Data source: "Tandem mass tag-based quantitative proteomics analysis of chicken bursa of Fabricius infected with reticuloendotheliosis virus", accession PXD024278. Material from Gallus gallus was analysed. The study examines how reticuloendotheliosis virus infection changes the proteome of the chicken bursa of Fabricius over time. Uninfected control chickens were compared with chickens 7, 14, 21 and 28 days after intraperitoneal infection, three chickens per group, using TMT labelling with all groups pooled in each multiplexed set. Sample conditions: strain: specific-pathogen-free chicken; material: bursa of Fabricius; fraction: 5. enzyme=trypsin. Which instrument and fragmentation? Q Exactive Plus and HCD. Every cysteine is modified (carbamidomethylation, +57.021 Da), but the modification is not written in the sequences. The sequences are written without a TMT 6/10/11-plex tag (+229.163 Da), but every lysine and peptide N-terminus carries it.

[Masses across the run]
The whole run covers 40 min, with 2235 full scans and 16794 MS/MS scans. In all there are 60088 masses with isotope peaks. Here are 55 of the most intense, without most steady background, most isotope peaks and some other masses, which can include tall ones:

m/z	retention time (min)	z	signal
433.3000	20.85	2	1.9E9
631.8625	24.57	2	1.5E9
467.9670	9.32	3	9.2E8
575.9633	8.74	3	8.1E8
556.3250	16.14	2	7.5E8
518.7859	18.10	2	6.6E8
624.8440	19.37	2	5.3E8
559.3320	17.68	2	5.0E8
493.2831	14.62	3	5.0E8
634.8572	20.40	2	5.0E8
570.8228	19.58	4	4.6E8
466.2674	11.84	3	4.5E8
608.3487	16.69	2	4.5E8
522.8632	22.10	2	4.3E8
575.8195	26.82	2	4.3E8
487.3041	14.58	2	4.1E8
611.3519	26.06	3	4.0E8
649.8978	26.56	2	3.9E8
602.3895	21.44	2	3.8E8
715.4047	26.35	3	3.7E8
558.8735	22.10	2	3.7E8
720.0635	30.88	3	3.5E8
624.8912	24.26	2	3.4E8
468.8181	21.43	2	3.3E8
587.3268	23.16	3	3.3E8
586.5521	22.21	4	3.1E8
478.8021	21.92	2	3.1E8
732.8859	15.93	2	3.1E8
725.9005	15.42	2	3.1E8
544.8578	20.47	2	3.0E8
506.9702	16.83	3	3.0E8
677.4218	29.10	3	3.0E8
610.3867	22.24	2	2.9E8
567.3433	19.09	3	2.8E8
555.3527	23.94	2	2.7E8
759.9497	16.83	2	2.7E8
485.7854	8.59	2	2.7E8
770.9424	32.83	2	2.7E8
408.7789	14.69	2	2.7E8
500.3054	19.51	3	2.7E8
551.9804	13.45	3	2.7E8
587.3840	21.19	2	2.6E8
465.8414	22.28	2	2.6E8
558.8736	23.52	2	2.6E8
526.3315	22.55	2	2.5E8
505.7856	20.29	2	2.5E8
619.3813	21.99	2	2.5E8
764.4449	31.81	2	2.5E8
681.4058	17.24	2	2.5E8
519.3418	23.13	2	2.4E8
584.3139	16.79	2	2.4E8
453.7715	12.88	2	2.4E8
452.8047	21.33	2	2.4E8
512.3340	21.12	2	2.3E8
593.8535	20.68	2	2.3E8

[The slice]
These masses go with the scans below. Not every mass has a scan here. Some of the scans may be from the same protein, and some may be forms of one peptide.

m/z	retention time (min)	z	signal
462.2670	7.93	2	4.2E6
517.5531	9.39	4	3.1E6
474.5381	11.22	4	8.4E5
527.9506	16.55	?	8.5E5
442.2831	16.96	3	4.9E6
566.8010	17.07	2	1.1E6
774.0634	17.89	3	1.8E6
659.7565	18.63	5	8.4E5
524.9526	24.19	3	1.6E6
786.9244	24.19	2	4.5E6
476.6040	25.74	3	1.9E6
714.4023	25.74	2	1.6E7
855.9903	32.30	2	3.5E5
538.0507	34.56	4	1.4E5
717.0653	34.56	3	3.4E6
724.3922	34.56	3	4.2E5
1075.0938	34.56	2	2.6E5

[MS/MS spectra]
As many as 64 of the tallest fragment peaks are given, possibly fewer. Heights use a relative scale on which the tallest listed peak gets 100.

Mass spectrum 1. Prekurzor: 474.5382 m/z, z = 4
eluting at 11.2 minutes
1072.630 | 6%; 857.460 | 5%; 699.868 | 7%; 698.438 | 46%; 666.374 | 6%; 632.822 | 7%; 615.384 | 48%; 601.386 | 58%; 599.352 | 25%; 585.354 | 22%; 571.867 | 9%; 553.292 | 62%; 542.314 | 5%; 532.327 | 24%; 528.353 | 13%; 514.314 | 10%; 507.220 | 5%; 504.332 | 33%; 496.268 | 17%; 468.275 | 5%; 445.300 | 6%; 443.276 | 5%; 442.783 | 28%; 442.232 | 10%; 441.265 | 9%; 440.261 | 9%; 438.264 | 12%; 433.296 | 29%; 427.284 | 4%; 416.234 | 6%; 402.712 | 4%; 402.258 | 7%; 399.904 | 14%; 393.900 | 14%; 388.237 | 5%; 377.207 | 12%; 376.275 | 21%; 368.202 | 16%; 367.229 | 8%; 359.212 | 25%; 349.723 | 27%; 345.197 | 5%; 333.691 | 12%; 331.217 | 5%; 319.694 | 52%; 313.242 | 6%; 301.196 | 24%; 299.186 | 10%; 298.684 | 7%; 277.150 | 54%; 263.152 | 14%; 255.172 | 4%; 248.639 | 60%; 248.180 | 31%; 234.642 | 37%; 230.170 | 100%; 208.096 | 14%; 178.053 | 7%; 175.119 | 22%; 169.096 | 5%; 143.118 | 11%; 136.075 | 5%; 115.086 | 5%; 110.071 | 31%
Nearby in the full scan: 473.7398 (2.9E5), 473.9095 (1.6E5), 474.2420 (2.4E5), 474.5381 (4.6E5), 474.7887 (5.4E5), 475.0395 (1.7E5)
Peptide candidates:
- EHGISSKPPAGK (99%)
Assigned peaks: 110.071: immonium H, 169.096: internal-PA, 230.170: tag ion, 248.639: b2++, 277.150: b3++, 301.196: y4++, 331.217: a1+, 333.691: b4++, 349.723: y5++, 359.212: b1+, 368.202: b5-H2O++, 376.275: y1+, 377.207: b5++, 399.904: b7+++, 433.296: y2+, 468.275: a2+, 496.268: b2+, 504.332: y3+, 514.314: internal-SSK-H2O, 528.353: y6++, 532.327: internal-SSK, 553.292: b3+, 571.867: y7++, 599.352: b7++, 601.386: y4+, 615.384: y8++, 666.374: b4+, 698.438: y5+

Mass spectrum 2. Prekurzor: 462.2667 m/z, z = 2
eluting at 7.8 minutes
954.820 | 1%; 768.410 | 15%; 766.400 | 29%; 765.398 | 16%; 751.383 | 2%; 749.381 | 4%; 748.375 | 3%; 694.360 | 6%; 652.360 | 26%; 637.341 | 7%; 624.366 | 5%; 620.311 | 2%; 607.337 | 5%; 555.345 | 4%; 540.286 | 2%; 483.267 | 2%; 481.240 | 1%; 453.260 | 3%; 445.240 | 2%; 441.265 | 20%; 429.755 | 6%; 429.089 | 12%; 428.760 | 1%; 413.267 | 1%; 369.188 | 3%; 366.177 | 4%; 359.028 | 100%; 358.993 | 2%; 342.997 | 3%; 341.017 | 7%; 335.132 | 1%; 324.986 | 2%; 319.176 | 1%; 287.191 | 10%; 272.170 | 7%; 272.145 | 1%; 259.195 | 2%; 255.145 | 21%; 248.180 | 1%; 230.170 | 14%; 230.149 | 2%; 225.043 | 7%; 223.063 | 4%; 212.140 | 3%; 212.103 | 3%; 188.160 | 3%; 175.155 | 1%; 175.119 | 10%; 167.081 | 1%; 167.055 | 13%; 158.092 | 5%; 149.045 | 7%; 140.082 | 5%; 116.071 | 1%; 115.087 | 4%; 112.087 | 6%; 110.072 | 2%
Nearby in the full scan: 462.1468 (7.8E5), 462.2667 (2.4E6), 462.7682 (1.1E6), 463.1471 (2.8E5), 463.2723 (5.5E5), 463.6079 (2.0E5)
Peptide candidates:
- GPGPNPR (65%)
- none of these (35%)
Assigned peaks: 112.087: immonium R-NH3, 158.092: y1-NH3+, 175.119: y1+, 230.170: tag ion, 255.145: y2-NH3+, 259.195: a1+, 272.170: y2+, 287.191: b1+, 319.176: y6++, 366.177: internal-PGPN, 369.188: y3-NH3+, 413.267: a3+, 441.265: b3+, 453.260: p-H2O++, 483.267: y4+, 540.286: y5+, 620.311: y6-NH3+, 624.366: a5+, 637.341: y6+, 652.360: b5+

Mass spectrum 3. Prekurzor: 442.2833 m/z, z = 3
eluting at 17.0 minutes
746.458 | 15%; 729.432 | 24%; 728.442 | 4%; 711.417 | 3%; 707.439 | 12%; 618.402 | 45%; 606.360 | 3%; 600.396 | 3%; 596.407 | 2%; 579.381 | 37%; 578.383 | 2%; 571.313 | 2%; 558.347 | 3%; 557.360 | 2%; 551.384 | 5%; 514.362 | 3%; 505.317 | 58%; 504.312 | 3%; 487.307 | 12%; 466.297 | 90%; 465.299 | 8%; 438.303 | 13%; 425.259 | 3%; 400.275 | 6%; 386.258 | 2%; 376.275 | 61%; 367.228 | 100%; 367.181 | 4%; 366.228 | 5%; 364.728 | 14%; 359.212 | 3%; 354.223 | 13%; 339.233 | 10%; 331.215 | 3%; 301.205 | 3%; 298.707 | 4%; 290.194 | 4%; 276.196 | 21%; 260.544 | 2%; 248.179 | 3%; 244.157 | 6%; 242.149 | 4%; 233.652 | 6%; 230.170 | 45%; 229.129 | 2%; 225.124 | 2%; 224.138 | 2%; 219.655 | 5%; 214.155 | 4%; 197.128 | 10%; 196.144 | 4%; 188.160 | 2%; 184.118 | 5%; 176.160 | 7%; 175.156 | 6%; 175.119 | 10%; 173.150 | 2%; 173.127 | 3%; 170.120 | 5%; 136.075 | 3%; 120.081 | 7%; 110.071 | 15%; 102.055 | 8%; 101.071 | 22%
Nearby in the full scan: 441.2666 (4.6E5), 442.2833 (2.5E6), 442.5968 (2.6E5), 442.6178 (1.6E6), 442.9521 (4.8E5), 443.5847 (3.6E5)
Peptide candidates:
- HVIQLEK (99%)
Assigned peaks: 101.071: immonium Q, 102.055: immonium E, 110.071: immonium H, 184.118: b1++, 214.155: internal-IQ-CO, 230.170: tag ion, 233.652: b2++, 242.149: internal-IQ, 244.157: y2-H2O++, 290.194: b3++, 339.233: a1+, 354.223: b4++, 364.728: y4-H2O++, 367.228: b1+, 376.275: y1+, 438.303: a2+, 466.297: b2+, 487.307: y2-H2O+, 505.317: y2+, 551.384: a3+, 579.381: b3+, 600.396: y3-H2O+, 618.402: y3+, 707.439: b4+, 729.432: y4-NH3+, 746.458: y4+

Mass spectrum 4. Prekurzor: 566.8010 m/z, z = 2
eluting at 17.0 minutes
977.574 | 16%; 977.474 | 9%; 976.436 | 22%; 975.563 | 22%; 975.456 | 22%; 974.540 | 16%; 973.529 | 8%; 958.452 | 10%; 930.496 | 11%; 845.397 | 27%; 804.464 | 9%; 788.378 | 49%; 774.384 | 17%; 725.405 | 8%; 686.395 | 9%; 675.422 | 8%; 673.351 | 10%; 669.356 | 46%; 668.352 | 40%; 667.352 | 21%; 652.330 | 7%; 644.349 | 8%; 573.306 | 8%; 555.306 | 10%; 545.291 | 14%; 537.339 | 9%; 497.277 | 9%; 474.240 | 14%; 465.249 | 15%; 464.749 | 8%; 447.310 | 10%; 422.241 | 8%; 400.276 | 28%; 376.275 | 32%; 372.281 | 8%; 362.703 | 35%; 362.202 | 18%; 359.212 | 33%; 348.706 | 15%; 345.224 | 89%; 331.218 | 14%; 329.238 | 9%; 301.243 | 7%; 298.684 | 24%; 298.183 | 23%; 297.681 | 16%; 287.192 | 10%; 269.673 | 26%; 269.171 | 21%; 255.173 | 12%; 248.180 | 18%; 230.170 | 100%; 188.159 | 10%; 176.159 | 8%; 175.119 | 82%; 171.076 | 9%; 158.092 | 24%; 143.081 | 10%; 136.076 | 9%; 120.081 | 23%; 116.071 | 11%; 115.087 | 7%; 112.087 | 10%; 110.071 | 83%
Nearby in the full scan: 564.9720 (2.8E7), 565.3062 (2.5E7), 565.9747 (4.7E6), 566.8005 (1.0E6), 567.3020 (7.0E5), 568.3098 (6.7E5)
Peptide candidates:
- EWQDGLR (99%)
Assigned peaks: 112.087: immonium R-NH3, 158.092: y1-NH3+, 175.119: y1+, 230.170: tag ion, 331.218: a1+, 345.224: y3+, 359.212: b1+, 545.291: b2+, 673.351: b3+, 774.384: y6+, 788.378: b4+, 845.397: b5+

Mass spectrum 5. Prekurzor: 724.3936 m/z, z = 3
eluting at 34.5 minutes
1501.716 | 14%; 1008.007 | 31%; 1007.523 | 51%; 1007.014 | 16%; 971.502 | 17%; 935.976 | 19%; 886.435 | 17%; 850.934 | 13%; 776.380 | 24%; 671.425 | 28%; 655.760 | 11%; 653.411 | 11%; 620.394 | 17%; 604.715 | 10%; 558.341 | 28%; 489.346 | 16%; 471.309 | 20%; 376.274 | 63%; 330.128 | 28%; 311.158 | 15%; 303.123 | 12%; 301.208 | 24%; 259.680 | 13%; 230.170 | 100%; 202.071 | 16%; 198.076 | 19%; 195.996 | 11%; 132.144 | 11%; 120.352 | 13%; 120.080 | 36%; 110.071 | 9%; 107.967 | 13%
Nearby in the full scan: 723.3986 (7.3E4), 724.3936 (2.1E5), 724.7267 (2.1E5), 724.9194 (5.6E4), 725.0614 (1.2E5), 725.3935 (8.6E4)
Peptide candidates:
- AVASLPPEQMFELMK with a sodium ion in place of a proton (+21.982 Da); the site is not settled (90%)
Assigned peaks: 120.080: immonium F, 230.170: tag ion, 301.208: b1+, 376.274: y1+, 471.309: b3+, 558.341: b4+, 620.394: y3+, 653.411: b5-H2O+, 671.425: b5+, 850.934: y12++, 886.435: y13++, 935.976: y14++

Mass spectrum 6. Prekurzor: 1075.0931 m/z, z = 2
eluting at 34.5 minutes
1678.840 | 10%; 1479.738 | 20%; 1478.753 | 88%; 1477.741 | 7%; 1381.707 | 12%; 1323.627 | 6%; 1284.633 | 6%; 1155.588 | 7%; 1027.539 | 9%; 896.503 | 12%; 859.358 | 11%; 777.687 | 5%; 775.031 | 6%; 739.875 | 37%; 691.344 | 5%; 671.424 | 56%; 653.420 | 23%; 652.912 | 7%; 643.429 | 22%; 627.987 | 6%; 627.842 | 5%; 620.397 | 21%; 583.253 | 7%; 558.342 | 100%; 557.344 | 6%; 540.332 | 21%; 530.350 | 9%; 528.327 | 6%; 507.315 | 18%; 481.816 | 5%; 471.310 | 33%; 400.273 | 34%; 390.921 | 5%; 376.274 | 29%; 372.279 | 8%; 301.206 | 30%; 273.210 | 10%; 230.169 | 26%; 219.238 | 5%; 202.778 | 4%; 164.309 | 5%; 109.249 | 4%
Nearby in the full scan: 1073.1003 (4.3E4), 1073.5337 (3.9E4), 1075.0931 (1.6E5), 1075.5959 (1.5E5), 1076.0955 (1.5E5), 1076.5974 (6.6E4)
Against scan 5, the neutral mass is about 21.99 Da lighter. The peaks in common include that scan's b1+, b3+, b4+, b5+, y1+ and y3+.
Peptide candidates:
- AVASLPPEQMFELMK (99%)
Assigned peaks: 230.169: tag ion, 273.210: a1+, 301.206: b1+, 372.279: a2+, 376.274: y1+, 400.273: b2+, 471.310: b3+, 507.315: y2+, 530.350: a4+, 540.332: b4-H2O+, 558.342: b4+, 583.253: internal-PPEQM, 620.397: y3+, 643.429: a5+, 653.420: b5-H2O+, 671.424: b5+, 691.344: y9++, 739.875: y10++, 896.503: y5+, 1027.539: y6+, 1155.588: y7+, 1284.633: y8+, 1381.707: y9+, 1478.753: y10+, 1678.840: y12+

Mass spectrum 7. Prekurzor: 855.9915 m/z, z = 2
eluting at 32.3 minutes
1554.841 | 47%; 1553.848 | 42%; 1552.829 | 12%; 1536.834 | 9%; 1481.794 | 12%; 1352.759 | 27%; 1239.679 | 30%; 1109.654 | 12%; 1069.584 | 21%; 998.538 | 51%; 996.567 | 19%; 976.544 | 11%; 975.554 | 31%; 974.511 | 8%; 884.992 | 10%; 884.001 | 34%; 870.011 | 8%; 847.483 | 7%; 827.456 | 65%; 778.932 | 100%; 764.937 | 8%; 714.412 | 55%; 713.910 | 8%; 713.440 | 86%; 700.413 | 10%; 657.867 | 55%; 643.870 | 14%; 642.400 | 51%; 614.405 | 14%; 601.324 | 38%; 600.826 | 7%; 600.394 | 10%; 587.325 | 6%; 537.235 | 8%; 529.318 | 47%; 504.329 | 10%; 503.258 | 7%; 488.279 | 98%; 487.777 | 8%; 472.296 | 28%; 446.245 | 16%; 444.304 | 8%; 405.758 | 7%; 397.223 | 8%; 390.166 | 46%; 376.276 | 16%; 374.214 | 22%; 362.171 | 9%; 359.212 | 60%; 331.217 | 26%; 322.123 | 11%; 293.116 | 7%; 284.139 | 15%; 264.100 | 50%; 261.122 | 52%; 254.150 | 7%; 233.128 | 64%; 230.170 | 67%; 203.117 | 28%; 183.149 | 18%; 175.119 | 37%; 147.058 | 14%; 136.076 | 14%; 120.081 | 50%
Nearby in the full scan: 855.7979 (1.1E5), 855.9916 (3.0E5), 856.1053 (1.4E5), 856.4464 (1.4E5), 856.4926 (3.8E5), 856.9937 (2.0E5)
Peptide candidates:
- ELGLAPWLVEQAR (99%)
Assigned peaks: 175.119: y1+, 230.170: tag ion, 331.217: a1+, 359.212: b1+, 374.214: y3+, 397.223: internal-PWL, 444.304: a2+, 472.296: b2+, 503.258: y4+, 529.318: b3+, 614.405: a4+, 642.400: b4+, 713.440: b5+, 847.483: p-NH3++, 996.567: b7+, 998.538: y8+, 1069.584: y9+, 1109.654: b8+, 1239.679: y11+, 1352.759: y12+

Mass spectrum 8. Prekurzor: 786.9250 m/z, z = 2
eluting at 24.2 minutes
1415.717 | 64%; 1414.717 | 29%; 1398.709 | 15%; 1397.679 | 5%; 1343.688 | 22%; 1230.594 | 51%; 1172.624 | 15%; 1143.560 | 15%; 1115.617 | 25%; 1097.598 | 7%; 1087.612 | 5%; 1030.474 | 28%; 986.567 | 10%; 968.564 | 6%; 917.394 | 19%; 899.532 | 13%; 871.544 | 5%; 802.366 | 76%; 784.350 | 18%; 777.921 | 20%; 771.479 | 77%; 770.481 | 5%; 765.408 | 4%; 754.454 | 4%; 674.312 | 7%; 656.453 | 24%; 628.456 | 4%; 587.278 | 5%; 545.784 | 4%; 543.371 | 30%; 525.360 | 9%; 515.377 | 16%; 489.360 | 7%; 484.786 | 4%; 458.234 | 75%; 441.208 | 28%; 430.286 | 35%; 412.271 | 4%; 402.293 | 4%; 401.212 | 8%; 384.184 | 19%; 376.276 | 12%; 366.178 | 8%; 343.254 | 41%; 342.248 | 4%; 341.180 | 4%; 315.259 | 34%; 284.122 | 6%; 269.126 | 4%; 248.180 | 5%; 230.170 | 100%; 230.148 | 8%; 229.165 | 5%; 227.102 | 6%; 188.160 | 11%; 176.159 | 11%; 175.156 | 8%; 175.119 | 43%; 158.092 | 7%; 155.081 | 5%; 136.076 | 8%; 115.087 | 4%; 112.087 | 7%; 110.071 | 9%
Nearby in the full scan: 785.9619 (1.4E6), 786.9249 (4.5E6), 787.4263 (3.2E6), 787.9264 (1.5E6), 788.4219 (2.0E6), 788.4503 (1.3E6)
Peptide candidates:
- LSILDQSEGPER (99%)
Assigned peaks: 112.087: immonium R-NH3, 155.081: internal-GP, 158.092: y1-NH3+, 175.119: y1+, 227.102: internal-PE, 230.170: tag ion, 284.122: internal-EGP, 315.259: a1+, 343.254: b1+, 384.184: y3-NH3+, 401.212: y3+, 402.293: a2+, 412.271: b2-H2O+, 430.286: b2+, 441.208: y4-NH3+, 458.234: y4+, 515.377: a3+, 525.360: b3-H2O+, 543.371: b3+, 587.278: y5+, 628.456: a4+, 656.453: b4+, 674.312: y6+, 771.479: b5+, 777.921: p-H2O++, 784.350: y7-H2O+, 802.366: y7+, 871.544: a6+, 899.532: b6+, 917.394: y8+, 968.564: b7-H2O+, 986.567: b7+, 1030.474: y9+, 1087.612: a8+, 1097.598: b8-H2O+, 1115.617: b8+, 1143.560: y10+, 1172.624: b9+, 1230.594: y11+

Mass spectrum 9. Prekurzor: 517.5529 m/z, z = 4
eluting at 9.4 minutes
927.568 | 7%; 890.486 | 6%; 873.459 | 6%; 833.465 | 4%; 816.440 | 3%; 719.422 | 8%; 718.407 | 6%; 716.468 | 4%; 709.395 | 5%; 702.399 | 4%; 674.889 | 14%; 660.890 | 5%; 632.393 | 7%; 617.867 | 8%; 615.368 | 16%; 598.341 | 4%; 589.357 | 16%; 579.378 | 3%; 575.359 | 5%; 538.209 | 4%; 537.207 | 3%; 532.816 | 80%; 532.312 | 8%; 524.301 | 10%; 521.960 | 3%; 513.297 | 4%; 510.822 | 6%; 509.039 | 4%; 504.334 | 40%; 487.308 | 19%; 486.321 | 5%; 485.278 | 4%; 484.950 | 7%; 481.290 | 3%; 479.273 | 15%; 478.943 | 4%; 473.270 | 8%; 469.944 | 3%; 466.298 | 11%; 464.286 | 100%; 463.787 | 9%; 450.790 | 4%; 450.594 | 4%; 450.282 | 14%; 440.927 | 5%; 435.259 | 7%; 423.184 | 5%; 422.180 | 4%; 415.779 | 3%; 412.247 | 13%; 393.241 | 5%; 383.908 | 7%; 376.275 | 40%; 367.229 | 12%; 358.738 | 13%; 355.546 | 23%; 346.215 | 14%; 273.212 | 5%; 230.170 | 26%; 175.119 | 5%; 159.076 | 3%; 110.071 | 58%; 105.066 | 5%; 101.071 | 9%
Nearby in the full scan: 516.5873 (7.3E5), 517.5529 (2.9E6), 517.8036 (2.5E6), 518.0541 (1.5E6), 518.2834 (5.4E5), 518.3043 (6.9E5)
Peptide candidates:
- KEPNHLGNSQQK (99%)
Assigned peaks: 101.071: immonium Q, 110.071: immonium H, 230.170: tag ion, 355.546: b5+++, 358.738: b2++, 376.275: y1+, 393.241: b6+++, 412.247: b7+++, 464.286: b4++, 479.273: b9+++, 486.321: y2-H2O+, 487.308: y2-NH3+, 504.334: y2+, 513.297: p-NH3++++, 521.960: b10+++, 524.301: b5-NH3++, 532.816: b5++, 589.357: b6++, 615.368: y3-NH3+, 617.867: b7++, 632.393: y3+, 674.889: b8++, 702.399: y4-NH3+, 709.395: b9-H2O++, 716.468: b2+, 718.407: b9++, 719.422: y4+, 816.440: y5-NH3+, 833.465: y5+, 873.459: y6-NH3+, 890.486: y6+, 927.568: b4+

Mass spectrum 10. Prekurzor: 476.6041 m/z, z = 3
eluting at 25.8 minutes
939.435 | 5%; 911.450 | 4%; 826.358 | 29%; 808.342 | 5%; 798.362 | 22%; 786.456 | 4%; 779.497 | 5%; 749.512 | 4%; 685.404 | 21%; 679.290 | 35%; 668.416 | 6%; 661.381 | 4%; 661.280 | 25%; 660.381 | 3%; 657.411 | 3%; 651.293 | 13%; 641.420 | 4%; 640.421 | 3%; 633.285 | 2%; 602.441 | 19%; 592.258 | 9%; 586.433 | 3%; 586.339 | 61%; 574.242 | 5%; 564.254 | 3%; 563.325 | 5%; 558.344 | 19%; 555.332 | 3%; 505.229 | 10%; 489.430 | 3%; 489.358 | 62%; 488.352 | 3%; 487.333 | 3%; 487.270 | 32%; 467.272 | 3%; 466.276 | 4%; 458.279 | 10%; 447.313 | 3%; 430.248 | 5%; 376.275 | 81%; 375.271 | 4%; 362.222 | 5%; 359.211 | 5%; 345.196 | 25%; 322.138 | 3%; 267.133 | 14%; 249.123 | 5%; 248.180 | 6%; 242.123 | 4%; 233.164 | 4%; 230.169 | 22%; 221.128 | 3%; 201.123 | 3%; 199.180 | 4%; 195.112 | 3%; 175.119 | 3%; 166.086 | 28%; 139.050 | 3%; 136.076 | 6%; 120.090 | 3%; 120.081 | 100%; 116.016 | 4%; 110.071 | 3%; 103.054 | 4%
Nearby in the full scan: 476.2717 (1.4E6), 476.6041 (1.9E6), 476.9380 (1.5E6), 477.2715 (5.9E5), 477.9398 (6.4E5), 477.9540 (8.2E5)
Peptide candidates:
- N[+0.9840]CSSFLIK (99%)
Assigned peaks: 120.081: immonium F, 230.169: tag ion, 322.138: internal-SSF, 345.196: b1+, 376.275: y1+, 489.358: y2+, 505.229: b2+, 574.242: b3-H2O+, 592.258: b3+, 602.441: y3+, 651.293: a4+, 661.280: b4-H2O+, 679.290: b4+, 749.512: y4+, 798.362: a5+, 808.342: b5-H2O+, 826.358: b5+, 911.450: a6+, 939.435: b6+

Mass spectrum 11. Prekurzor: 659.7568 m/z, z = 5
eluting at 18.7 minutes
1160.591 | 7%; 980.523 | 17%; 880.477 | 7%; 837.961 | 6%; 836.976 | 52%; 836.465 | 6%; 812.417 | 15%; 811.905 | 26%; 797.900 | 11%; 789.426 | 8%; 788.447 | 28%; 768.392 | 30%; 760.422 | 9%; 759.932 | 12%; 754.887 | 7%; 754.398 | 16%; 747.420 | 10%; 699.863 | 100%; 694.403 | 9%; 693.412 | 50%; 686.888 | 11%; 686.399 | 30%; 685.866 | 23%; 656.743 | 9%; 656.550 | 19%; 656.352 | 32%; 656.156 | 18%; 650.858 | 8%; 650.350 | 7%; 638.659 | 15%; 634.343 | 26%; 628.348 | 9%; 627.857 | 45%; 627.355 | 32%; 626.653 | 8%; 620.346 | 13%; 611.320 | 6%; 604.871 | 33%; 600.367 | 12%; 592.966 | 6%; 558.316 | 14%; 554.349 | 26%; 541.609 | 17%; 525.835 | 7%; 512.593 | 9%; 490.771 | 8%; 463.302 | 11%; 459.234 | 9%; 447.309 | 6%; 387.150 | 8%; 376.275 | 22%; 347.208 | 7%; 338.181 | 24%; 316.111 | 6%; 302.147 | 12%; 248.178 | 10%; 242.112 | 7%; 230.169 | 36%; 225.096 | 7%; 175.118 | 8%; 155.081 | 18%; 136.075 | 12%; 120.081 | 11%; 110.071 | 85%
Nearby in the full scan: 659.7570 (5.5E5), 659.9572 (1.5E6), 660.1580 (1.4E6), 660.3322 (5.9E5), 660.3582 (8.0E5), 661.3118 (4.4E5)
Peptide candidates:
- AQEEERPVVMHSPGFYTGKPGYK (99%)
Assigned peaks: 110.071: immonium H, 120.081: immonium F, 136.075: immonium Y, 155.081: internal-PG, 225.096: internal-HS, 230.169: tag ion, 242.112: internal-SPG, 302.147: internal-PGF, 347.208: y4++, 376.275: y1+, 387.150: internal-QEE, 512.593: b11+++, 525.835: y5++, 541.609: b12+++, 554.349: y6++, 558.316: b3+, 592.966: b14+++, 604.871: y7++, 634.343: b9++, 656.156: p-H2O^5, 656.352: p-NH3^5, 656.550: p-NH3^5 13C, 686.399: y8++, 693.412: y4+, 699.863: b10++, 759.932: y9++, 768.392: b11++, 788.447: y10++, 811.905: b12++, 836.976: y11++, 880.477: y12++

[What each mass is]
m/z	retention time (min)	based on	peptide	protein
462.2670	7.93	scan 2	GPGPNPR (uncertain)	CSTF2, if the peptide is right
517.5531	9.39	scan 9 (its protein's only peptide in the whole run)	KEPNHLGNSQQK	PRIM2 (rests on one peptide)
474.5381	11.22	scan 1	EHGISSKPPAGK	C1orf174
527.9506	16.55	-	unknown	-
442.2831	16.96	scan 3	HVIQLEK	C1orf174
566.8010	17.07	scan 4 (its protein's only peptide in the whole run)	EWQDGLR	CNOT4 (rests on one peptide)
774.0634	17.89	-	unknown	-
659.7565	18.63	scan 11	AQEEERPVVMHSPGFYTGKPGYK	TRAF6
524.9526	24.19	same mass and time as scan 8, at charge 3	LSILDQSEGPER	TRAF6
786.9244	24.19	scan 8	LSILDQSEGPER	TRAF6
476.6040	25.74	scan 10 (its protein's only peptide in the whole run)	N[+0.9840]CSSFLIK	Large ribosomal subunit protein eL28 (Q5F346) (rests on one peptide)
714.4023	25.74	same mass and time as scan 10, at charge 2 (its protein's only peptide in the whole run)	N[+0.9840]CSSFLIK	Large ribosomal subunit protein eL28 (Q5F346) (rests on one peptide)
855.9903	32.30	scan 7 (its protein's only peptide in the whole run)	ELGLAPWLVEQAR	DDX49 (rests on one peptide)
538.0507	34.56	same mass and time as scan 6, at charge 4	AVASLPPEQMFELMK	CSTF2
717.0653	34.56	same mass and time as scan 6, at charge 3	AVASLPPEQMFELMK	CSTF2
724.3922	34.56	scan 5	AVASLPPEQMFELMK with a sodium ion in place of a proton (+21.982 Da); the site is not settled	CSTF2
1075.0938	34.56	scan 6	AVASLPPEQMFELMK	CSTF2

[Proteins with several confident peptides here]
- Scans 1 and 3: 2 peptides of Chromosome 1 open reading frame 174 (C1orf174, F1P3V9). These scans cover residues 78-84 and 99-110 of its 220 residues.
- Scans 8 and 11: 2 peptides of TNF receptor-associated factor (TRAF6, A0A090I469). These scans cover residues 392-414 and 458-469 of its 548 residues.